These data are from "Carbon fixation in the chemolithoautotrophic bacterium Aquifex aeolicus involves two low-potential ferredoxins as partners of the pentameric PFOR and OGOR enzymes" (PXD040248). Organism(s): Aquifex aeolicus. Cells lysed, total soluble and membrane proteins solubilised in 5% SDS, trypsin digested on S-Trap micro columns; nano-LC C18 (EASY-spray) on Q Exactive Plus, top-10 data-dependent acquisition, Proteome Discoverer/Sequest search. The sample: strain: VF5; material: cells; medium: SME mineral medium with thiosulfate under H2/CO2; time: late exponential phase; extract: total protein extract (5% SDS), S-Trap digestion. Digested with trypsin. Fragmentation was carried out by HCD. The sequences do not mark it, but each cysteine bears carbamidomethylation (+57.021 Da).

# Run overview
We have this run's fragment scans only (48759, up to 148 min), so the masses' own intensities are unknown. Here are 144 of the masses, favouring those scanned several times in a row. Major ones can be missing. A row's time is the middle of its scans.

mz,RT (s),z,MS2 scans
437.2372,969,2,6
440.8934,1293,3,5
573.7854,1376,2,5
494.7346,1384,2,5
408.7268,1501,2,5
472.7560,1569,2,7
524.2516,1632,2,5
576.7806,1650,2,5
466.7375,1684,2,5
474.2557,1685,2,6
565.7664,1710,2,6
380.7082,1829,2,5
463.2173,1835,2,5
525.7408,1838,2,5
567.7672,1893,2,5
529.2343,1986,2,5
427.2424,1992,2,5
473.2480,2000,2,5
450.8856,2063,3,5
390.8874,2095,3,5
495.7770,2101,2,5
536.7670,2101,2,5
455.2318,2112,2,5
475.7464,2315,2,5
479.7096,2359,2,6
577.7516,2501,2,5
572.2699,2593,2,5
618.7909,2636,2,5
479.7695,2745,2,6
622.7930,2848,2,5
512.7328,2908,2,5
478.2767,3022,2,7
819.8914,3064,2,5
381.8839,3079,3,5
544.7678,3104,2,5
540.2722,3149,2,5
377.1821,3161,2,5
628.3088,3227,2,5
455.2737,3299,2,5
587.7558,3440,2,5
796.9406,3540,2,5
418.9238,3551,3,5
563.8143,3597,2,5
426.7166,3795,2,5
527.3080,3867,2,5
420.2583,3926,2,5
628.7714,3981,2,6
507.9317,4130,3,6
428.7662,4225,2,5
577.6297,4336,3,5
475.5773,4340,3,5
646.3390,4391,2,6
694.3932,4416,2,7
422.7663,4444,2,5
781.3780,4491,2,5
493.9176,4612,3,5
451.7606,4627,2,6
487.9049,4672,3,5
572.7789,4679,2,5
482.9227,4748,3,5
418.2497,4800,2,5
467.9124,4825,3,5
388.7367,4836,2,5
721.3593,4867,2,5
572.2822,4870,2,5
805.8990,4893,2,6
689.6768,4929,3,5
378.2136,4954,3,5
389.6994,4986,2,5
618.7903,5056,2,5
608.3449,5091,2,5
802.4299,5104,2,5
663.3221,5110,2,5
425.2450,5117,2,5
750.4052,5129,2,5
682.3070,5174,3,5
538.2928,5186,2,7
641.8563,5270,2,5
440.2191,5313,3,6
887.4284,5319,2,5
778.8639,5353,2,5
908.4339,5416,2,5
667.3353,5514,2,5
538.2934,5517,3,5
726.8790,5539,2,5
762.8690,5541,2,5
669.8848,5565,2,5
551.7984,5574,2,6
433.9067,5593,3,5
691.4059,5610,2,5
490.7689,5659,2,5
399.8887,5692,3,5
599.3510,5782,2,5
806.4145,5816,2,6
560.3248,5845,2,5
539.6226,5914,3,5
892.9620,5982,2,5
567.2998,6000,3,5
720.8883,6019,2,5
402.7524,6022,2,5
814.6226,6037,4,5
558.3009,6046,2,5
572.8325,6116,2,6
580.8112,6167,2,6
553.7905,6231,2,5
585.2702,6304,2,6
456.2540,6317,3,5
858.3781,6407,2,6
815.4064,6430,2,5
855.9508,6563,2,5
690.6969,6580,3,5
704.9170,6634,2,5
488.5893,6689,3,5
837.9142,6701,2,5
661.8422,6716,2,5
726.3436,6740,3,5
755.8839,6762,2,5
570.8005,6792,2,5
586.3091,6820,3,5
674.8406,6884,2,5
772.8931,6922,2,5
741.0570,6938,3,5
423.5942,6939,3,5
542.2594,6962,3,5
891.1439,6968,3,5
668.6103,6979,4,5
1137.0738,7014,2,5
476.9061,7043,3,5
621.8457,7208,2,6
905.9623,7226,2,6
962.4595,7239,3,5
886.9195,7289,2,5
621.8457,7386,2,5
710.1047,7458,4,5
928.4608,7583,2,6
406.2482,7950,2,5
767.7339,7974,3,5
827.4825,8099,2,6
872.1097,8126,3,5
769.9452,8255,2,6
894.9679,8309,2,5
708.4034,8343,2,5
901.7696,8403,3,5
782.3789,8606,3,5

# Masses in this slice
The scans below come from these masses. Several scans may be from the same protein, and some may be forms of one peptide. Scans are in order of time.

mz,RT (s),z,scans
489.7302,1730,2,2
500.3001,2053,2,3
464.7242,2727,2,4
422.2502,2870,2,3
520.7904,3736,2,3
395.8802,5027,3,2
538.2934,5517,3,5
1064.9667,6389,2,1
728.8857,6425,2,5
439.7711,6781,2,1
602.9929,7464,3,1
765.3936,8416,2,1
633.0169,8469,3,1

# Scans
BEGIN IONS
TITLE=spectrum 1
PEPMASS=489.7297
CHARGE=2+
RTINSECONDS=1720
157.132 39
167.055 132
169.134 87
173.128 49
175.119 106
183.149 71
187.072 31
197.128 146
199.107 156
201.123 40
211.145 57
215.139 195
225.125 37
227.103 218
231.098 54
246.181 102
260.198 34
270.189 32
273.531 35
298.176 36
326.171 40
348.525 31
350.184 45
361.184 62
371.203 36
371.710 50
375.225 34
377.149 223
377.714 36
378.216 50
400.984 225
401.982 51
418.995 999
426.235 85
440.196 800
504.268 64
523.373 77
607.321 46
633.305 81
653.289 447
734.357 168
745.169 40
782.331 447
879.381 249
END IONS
Assignment: VPEYEGER (very strong, 99%)
Protein: MnmC-like methyltransferase domain-containing protein (aq_1980, O67789)
Peak identities: y1 175.119; y3 361.184; y5 653.289; y6 782.331; y7 879.381; y7²⁺ 440.196; b2 197.128; b3 326.171; a2 169.134; a3 298.176; int EG 187.072; int PE-CO 199.107; int PE 227.103

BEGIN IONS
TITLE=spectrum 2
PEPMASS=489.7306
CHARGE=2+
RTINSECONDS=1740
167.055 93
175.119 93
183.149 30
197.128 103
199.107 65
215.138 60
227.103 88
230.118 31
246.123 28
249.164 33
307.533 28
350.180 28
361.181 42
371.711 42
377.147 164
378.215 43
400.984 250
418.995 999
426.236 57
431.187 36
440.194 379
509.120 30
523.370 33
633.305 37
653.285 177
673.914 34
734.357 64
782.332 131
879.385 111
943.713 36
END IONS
Same precursor as scan 1 and at about the same time. Recurring here: that scan's b2, y1, y3, y5, y6, y7 and y7²⁺.
Assignment: VPEYEGER (very strong, 99%)
Protein: MnmC-like methyltransferase domain-containing protein (aq_1980, O67789)
Peak identities: y1 175.119; y3 361.181; y5 653.285; y6 782.332; y7 879.385; y7²⁺ 440.194; b2 197.128; y7-H2O²⁺ 431.187

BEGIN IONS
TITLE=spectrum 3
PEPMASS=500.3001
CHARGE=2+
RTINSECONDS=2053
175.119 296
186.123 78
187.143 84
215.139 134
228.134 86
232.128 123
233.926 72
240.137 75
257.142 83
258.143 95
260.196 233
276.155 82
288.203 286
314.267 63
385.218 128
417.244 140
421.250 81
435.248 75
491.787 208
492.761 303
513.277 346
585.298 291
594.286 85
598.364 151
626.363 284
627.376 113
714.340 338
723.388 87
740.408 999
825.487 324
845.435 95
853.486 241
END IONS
Assignment: REVQLNIK (very strong, 98%)
Protein: Small ribosomal subunit protein uS13 (rpsM, O66486)
Peak identities: y2 260.196; b3 385.218; b4 513.277; b4²⁺ 257.142; b5 626.363; b6 740.408; b7 853.486; y7-H2O 825.487; a5 598.364; parent-NH3²⁺ 491.787; int VQ 228.134
Likely also present: RAEIDELR/2 at m/z 501.27, with y1 175.119; y2 288.203; y3 417.244; b5 585.298; b6 714.340; y7 845.435

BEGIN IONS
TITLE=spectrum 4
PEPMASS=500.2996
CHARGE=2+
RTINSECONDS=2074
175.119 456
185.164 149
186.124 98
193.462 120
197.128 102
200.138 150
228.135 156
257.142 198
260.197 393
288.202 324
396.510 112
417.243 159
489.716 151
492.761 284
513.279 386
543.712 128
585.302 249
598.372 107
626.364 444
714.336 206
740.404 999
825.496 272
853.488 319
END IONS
The same precursor as scan 3 and at about the same time. The peaks in common include that scan's b4, b4²⁺, b5, b6, b7 and y2.
Assignment: REVQLNIK (strong, 95%)
Protein: Small ribosomal subunit protein uS13 (rpsM, O66486)
Peak identities: y2 260.197; b4 513.279; b4²⁺ 257.142; b5 626.364; b6 740.404; b7 853.488; a7 825.496; int VQ-CO 200.138; int VQ 228.135

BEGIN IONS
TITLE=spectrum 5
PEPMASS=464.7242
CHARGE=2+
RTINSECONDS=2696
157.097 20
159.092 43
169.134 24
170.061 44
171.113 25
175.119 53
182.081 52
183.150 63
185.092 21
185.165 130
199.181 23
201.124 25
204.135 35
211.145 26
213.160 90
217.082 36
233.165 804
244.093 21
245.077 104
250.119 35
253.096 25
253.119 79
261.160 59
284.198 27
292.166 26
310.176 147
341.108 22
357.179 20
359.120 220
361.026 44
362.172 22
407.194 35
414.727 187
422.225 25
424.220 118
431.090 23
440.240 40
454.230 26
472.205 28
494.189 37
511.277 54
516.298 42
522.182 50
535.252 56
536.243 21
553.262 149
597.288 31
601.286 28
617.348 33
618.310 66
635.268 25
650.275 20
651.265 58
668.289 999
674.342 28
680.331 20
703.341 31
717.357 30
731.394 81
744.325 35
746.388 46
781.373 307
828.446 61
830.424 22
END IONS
Assignment: FIDENYK (very strong, 99%)
Protein: Small ribosomal subunit protein uS13 (rpsM, O66486)
Peak identities: y2 310.176; y3 424.220; y4 553.262; y5 668.289; y6 781.373; b2 261.160; y2-H2O 292.166; y3-NH3 407.194; y4-H2O 535.252; y5-H2O 650.275; y5-NH3 651.265; a2 233.165; int DE-CO 217.082; int EN 244.093; int DE 245.077; int DEN-H2O 341.108; int DEN 359.120; int IDEN 472.205; int DENY 522.182

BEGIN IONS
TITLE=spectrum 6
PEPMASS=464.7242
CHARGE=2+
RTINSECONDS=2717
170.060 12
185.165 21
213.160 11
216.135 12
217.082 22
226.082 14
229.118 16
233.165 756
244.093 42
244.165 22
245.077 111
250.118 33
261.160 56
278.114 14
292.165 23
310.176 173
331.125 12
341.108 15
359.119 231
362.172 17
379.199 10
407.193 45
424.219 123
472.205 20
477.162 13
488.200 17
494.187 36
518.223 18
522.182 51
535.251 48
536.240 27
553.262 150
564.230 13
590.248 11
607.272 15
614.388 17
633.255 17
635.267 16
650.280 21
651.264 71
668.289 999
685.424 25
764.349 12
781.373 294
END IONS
Same precursor as scan 5 and at about the same time. The peaks in common include scan 5's b2, y2, y3, y4, y5 and y6.
Assignment: FIDENYK (very strong, 99%)
Protein: Small ribosomal subunit protein uS13 (rpsM, O66486)
Peak identities: y2 310.176; y3 424.219; y4 553.262; y5 668.289; y6 781.373; b2 261.160; y2-H2O 292.165; y3-NH3 407.193; y4-H2O 535.251; y4-NH3 536.240; y5-H2O 650.280; y5-NH3 651.264; y6-NH3 764.349; a2 233.165; int DE-CO 217.082; int EN-H2O 226.082; int ID 229.118; int EN 244.093; int DE 245.077; int NY-CO 250.118; int NY 278.114; int DEN-H2O 341.108; int DEN 359.119; int IDEN 472.205; int DENY 522.182

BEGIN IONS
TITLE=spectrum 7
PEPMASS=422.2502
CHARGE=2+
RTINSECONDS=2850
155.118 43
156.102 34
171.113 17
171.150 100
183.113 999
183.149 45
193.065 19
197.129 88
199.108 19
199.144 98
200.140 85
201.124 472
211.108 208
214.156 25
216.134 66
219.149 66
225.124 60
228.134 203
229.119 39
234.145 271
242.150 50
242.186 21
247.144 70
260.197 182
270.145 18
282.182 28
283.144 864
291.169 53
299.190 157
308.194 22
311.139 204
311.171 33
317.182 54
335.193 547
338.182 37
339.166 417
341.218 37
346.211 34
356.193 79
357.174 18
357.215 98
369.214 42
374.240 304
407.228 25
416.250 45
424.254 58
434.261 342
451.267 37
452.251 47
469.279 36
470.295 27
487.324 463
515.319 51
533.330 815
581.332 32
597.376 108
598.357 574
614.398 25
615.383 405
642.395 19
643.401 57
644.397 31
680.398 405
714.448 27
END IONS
Against scan 3, the neutral mass is about 156.10 Da lighter. Shared peaks include scan 3's y2. Moved by the same mass: scan 3's b3 to 229.119 (b2 here), b4 to 357.174 (b3 here).
Assignment: EVQLNIK (very strong, 99%)
Protein: Small ribosomal subunit protein uS13 (rpsM, O66486)
Peak identities: y2 260.197; y3 374.240; y4 487.324; y5 615.383; y5²⁺ 308.194; y6 714.448; b2 229.119; b3 357.174; y2-H2O 242.186; y3-NH3 357.215; y4-NH3 470.295; y5-NH3 598.357; b2-H2O 211.108; b3-H2O 339.166; b4-H2O 452.251; a2 201.124; int VQL 341.218; int QLN 356.193; int QLNI 469.279
Likely also present: YFVVTSK/2 at m/z 422.23, with y2 234.145; b2 311.139; y3 335.193; y4 434.261; y5 533.330; y6 680.398

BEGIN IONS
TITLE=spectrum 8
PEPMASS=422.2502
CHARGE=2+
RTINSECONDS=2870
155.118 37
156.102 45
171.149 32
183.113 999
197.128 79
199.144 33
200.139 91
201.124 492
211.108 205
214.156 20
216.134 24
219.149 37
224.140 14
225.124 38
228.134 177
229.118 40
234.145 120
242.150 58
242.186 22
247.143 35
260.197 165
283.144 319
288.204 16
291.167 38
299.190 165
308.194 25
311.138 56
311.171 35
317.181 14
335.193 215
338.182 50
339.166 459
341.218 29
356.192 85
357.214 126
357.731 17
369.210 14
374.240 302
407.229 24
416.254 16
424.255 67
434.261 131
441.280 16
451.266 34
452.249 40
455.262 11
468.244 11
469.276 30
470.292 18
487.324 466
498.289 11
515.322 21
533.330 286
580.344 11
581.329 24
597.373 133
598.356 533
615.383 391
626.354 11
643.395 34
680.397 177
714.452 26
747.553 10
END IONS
The same precursor as scan 7 and at about the same time. Recurring here: that scan's b2, y2, y3, y4, y5, y5²⁺ and y6.
Assignment: EVQLNIK (very strong, 99%)
Protein: Small ribosomal subunit protein uS13 (rpsM, O66486)
Peak identities: y2 260.197; y3 374.240; y4 487.324; y5 615.383; y5²⁺ 308.194; y6 714.452; y6²⁺ 357.731; b2 229.118; y2-H2O 242.186; y3-NH3 357.214; y5-NH3 598.356; b2-H2O 211.108; b3-H2O 339.166; b4-H2O 452.249; a2 201.124; int VQ-CO 200.139; int QL-CO 214.156; int VQ 228.134; int QL 242.150; int VQL 341.218; int QLN 356.192; int VQLN 455.262; int QLNI 469.276
Likely also present: YFVVTSK/2 at m/z 422.23, with y2 234.145; b2 311.138; y3 335.193; y4 434.261; y5 533.330; y6 680.397

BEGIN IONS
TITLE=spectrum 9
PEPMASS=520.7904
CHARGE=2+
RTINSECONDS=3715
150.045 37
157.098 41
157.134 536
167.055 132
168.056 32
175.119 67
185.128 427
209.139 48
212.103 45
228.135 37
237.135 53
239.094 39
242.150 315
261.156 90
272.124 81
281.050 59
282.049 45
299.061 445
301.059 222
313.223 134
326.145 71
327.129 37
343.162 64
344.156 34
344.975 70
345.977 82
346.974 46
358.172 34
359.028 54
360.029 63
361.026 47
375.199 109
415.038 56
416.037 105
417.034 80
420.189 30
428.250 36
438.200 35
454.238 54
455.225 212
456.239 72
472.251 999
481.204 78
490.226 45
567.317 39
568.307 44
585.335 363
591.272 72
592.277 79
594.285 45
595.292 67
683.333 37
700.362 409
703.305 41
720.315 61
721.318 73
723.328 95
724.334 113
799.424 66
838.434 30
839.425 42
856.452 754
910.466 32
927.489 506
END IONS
Assignment: IAGVDLPNNK (very strong, 99%)
Protein: Small ribosomal subunit protein uS13 (rpsM, O66486)
Peak identities: y2 261.156; y3 375.199; y4 472.251; y5 585.335; y6 700.362; y7 799.424; y8 856.452; y9 927.489; b2 185.128; b3 242.150; y3-NH3 358.172; y4-H2O 454.238; y4-NH3 455.225; y5-NH3 568.307; y6-NH3 683.333; y8-H2O 838.434; y8-NH3 839.425; y9-NH3 910.466; a2 157.134; int GV 157.098; int PN 212.103; int AGV 228.135; int GVD 272.124; int PNN 326.145; int AGVD 343.162
Likely also present: HVEDIEIETDAER/3 at m/z 519.25, with y1 175.119; b2 237.135; b4 481.204; y4 490.226; y5 591.272; b5 594.285; y6 720.315; b6 723.328

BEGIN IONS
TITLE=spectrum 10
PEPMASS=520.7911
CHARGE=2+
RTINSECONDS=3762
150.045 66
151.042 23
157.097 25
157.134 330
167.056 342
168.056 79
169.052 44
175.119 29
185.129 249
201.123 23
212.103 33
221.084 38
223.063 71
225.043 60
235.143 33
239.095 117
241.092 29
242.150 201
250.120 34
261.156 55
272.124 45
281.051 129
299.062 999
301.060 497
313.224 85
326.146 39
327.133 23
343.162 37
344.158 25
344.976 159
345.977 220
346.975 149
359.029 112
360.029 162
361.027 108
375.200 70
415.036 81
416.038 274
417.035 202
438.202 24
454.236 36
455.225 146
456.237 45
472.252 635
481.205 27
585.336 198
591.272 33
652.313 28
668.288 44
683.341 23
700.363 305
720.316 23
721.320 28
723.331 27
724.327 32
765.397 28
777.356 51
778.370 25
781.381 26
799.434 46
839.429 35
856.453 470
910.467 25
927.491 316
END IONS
Same precursor as scan 9. Shared peaks include that scan's y2, y3, y4, y5, y6, y7, y8 and y9.
Assignment: IAGVDLPNNK (very strong, 99%)
Protein: Small ribosomal subunit protein uS13 (rpsM, O66486)
Peak identities: y2 261.156; y3 375.200; y4 472.252; y5 585.336; y6 700.363; y7 799.434; y8 856.453; y9 927.491; b2 185.129; b3 242.150; y4-NH3 455.225; y6-NH3 683.341; y8-NH3 839.429; y9-NH3 910.467; a2 157.134; int GVD 272.124; int PNN 326.146; int AGVD 343.162

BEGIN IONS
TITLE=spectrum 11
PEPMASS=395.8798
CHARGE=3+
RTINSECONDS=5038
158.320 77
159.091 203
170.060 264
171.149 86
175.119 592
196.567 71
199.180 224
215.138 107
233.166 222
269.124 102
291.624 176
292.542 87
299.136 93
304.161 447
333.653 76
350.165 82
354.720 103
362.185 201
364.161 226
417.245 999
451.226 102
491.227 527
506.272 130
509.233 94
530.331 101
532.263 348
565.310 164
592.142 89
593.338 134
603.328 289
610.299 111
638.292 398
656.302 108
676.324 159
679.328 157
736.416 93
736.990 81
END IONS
Assignment: EIHEFLLER (very strong, 99%)
Protein: MnmC-like methyltransferase domain-containing protein (aq_1980, O67789)
Peak identities: y1 175.119; y2 304.161; y3 417.245; y4 530.331; b4 509.233; b5 656.302; b3-H2O 362.185; b4-H2O 491.227; b5-H2O 638.292; a2 215.138

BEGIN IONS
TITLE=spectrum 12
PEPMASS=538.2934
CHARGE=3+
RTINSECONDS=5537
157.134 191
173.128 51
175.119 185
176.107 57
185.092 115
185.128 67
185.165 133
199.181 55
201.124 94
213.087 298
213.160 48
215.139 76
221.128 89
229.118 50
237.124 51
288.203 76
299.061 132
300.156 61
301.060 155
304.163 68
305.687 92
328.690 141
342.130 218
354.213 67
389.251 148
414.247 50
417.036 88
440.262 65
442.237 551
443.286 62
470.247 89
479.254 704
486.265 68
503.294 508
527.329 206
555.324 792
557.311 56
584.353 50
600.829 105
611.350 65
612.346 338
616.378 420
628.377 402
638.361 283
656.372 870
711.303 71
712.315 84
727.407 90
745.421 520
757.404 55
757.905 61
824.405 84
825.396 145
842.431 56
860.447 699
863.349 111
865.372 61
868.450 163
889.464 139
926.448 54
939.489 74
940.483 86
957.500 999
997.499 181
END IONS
Assignment: RVGELTPDELNTLR (very strong, 99%)
Protein: Small ribosomal subunit protein uS13 (rpsM, O66486)
Peak identities: y1 175.119; y2 288.203; y3 389.251; y4 503.294; y5 616.378; y6 745.421; y7 860.447; y8 957.500; y8²⁺ 479.254; b4 442.237; b5 555.324; b6 656.372; b6²⁺ 328.690; b8 868.450; b9 997.499; y4-NH3 486.265; y6-H2O 727.407; y7-H2O 842.431; y8-H2O 939.489; y8-H2O²⁺ 470.247; b6-H2O 638.361; a4 414.247; a5 527.329; a6 628.377; int PD-CO 185.092; int PD 213.087; int LT 215.139; int GEL 300.156; int PDE 342.130

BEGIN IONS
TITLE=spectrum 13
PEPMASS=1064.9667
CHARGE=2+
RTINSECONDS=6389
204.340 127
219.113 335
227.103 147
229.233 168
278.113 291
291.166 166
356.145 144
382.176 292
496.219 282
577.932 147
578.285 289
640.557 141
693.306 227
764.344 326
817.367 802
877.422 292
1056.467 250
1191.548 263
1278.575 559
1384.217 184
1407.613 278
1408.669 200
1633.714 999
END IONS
Assignment: FAYNPEESGQEIADTADGSK (very strong, 99%)
Protein: MnmC-like methyltransferase domain-containing protein (aq_1980, O67789)
Peak identities: y3 291.166; y6 578.285; y7 693.306; y8 764.344; y9 877.422; y12 1191.548; y13 1278.575; y14 1407.613; y16 1633.714; y16²⁺ 817.367; b2 219.113; b3 382.176; b4 496.219; parent-NH3²⁺ 1056.467; int PE 227.103; int YN 278.113; int PEE 356.145

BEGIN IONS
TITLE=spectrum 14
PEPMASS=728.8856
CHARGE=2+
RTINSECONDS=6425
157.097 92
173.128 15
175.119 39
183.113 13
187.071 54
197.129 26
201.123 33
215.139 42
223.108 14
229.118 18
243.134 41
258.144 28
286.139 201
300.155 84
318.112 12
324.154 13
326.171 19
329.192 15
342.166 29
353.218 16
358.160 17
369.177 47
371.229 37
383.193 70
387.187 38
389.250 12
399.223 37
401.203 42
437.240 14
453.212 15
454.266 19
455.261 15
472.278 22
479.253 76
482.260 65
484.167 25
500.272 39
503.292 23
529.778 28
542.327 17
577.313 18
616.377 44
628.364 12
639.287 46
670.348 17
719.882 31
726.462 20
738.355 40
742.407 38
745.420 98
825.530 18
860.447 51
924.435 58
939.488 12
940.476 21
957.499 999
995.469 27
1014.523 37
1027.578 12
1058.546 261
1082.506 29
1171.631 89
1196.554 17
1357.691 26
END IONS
Against scan 12, the neutral mass is about 156.10 Da lighter. Shared peaks include scan 12's y1, y3, y4, y5, y6, y7, y8 and y8²⁺. Shifted by that mass: scan 12's b4 to 286.139 (b3 here), b5 to 399.223 (b4 here), b6 to 500.272 (b5 here).
Assignment: VGELTPDELNTLR (very strong, 99%)
Protein: Small ribosomal subunit protein uS13 (rpsM, O66486)
Peak identities: y1 175.119; y3 389.250; y4 503.292; y5 616.377; y6 745.420; y7 860.447; y8 957.499; y8²⁺ 479.253; y9 1058.546; y9²⁺ 529.778; y10 1171.631; y12 1357.691; b2 157.097; b3 286.139; b4 399.223; b5 500.272; y8-H2O 939.488; y8-NH3 940.476; y10-H2O²⁺ 577.313; y12-H2O²⁺ 670.348; b5-H2O 482.260; a3 258.144; a4 371.229; a5 472.278; parent-H2O²⁺ 719.882; int GE 187.071; int LT-H2O 197.129; int LT 215.139; int EL 243.134; int GEL 300.155; int DEL 358.160; int GELT 401.203

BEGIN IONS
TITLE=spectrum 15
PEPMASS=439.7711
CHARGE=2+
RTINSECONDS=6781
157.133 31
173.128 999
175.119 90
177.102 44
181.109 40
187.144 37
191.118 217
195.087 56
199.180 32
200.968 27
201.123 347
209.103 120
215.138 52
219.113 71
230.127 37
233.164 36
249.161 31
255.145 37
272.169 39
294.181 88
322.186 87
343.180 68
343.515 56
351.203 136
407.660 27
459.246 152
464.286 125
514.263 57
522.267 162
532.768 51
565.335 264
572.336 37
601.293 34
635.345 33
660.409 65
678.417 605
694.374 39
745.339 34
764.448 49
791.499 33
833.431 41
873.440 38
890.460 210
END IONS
Assignment: SLLTLGFK (very strong, 99%)
Protein: MnmC-like methyltransferase domain-containing protein (aq_1980, O67789)
Peak identities: y2 294.181; y3 351.203; y4 464.286; y5 565.335; y6 678.417; y7 791.499; b2 201.123; y6-H2O 660.409; a2 173.128; int LT-CO 187.144; int LT 215.138

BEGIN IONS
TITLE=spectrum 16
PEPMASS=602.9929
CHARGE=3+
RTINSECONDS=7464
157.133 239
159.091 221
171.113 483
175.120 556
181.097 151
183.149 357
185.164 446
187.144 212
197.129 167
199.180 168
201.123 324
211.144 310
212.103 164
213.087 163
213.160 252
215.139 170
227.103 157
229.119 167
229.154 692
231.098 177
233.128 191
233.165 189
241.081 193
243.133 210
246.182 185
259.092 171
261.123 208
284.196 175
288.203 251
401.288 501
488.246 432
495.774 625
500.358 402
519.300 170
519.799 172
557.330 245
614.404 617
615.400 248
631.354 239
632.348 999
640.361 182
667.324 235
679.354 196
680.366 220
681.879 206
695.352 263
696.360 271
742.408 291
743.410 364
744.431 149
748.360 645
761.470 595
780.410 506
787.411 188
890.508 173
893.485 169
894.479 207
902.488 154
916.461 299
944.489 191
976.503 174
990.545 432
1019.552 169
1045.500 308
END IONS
Assignment: KEVSLTEEEFNVILR at M+1 (very strong, 99%)
Protein: MnmC-like methyltransferase domain-containing protein (aq_1980, O67789)
Peak identities: y1 175.120; y2 288.203; y3 401.288; y4 500.358; y5 614.404; y6 761.470; y7 890.508; y8 1019.552; y11²⁺ 681.879; b5 557.330; b7 787.411; b8 916.461; b9 1045.500; y6-NH3 744.431; b6-H2O 640.361

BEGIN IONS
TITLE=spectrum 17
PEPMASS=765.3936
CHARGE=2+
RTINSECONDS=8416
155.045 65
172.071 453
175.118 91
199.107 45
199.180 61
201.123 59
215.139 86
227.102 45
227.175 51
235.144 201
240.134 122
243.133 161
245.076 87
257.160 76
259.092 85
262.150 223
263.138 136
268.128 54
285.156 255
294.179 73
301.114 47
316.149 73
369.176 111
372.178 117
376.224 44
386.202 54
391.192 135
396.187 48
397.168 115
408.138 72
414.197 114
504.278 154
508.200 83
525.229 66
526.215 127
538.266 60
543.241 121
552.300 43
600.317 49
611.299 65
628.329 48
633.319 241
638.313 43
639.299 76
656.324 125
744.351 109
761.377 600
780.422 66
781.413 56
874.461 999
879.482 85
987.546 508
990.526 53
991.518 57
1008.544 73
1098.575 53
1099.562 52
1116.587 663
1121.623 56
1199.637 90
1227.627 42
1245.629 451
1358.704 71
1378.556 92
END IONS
Assignment: GNLEEIIQELESR (very strong, 99%)
Protein: Ribosomal RNA small subunit methyltransferase I (rsmI, O67195)
Peak identities: y1 175.118; y2 262.150; y3 391.192; y4 504.278; y5 633.319; y6 761.377; y7 874.461; y8 987.546; y9 1116.587; y10 1245.629; y11 1358.704; b2 172.071; b3 285.156; b4 414.197; b5 543.241; b6 656.324; y6-NH3 744.351; y9-H2O 1098.575; y9-NH3 1099.562; y10-H2O 1227.627; b2-NH3 155.045; b3-NH3 268.128; b4-H2O 396.187; b4-NH3 397.168; b5-H2O 525.229; b5-NH3 526.215; b6-H2O 638.313; b6-NH3 639.299; a3 257.160; a4 386.202; a6 628.329; int II-CO 199.180; int LE-CO 215.139; int II 227.175; int LE 243.133; int EE 259.092; int LEE 372.178

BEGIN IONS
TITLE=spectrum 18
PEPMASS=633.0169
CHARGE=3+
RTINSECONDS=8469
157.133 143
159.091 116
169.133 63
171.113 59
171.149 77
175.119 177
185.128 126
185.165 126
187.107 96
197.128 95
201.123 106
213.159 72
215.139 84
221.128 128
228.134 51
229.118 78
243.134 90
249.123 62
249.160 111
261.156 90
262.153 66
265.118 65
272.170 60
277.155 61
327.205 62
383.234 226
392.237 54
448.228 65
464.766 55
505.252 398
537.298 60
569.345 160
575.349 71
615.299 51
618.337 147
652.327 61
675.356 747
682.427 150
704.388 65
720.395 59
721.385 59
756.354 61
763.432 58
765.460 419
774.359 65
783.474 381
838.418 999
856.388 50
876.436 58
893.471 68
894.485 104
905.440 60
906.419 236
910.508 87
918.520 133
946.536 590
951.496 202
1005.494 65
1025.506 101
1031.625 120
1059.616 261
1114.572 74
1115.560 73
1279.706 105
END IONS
Assignment: RLEVALTYIYGIGWSR (very strong, 99%)
Protein: Small ribosomal subunit protein uS13 (rpsM, O66486)
Peak identities: y1 175.119; y2 262.153; y3 448.228; y4 505.252; y5 618.337; y6 675.356; y7 838.418; y8 951.496; y9 1114.572; b5 569.345; b6 682.427; b7 783.474; b7²⁺ 392.237; b8 946.536; b9 1059.616; b11 1279.706; b7-H2O 765.460; b7-H2O²⁺ 383.234; b8-H2O²⁺ 464.766; a9 1031.625; int AL-CO 157.133; int VA 171.113; int AL 185.128; int LT-H2O 197.128; int EV-CO 201.123; int LT 215.139; int GIG 228.134; int EV 229.118; int LE 243.134; int YI-CO 249.160; int TY 265.118; int YI 277.155; immonium W 159.091

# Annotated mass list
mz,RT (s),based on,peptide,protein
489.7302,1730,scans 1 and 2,VPEYEGER,MnmC-like methyltransferase domain-containing protein (O67789)
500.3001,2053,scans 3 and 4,REVQLNIK,rpsM
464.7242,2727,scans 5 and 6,FIDENYK,rpsM
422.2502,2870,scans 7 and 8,EVQLNIK,rpsM
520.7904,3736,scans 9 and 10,IAGVDLPNNK,rpsM
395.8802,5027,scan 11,EIHEFLLER,MnmC-like methyltransferase domain-containing protein (O67789)
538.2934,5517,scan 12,RVGELTPDELNTLR,rpsM
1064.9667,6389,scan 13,FAYNPEESGQEIADTADGSK,MnmC-like methyltransferase domain-containing protein (O67789)
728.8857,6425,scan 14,VGELTPDELNTLR,rpsM
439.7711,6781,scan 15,SLLTLGFK,MnmC-like methyltransferase domain-containing protein (O67789)
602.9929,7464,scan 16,KEVSLTEEEFNVILR at M+1,MnmC-like methyltransferase domain-containing protein (O67789)
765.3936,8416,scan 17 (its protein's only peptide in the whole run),GNLEEIIQELESR,rsmI (rests on one peptide)
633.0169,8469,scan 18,RLEVALTYIYGIGWSR,rpsM

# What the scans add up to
- Scans 1, 2, 11, 13, 15 and 16: 5 peptides of MnmC-like methyltransferase domain-containing protein (aq_1980, O67789). These scans cover residues 18-32, 37-56, 149-165 and 234-241 of its 308 residues.
- Scans 3, 4, 5, 6, 7, 8, 9, 10, 12, 14 and 18: 7 peptides of Small ribosomal subunit protein uS13 (rpsM, O66486). These scans cover residues 4-29, 44-57, 59-65 and 72-79 of its 126 residues.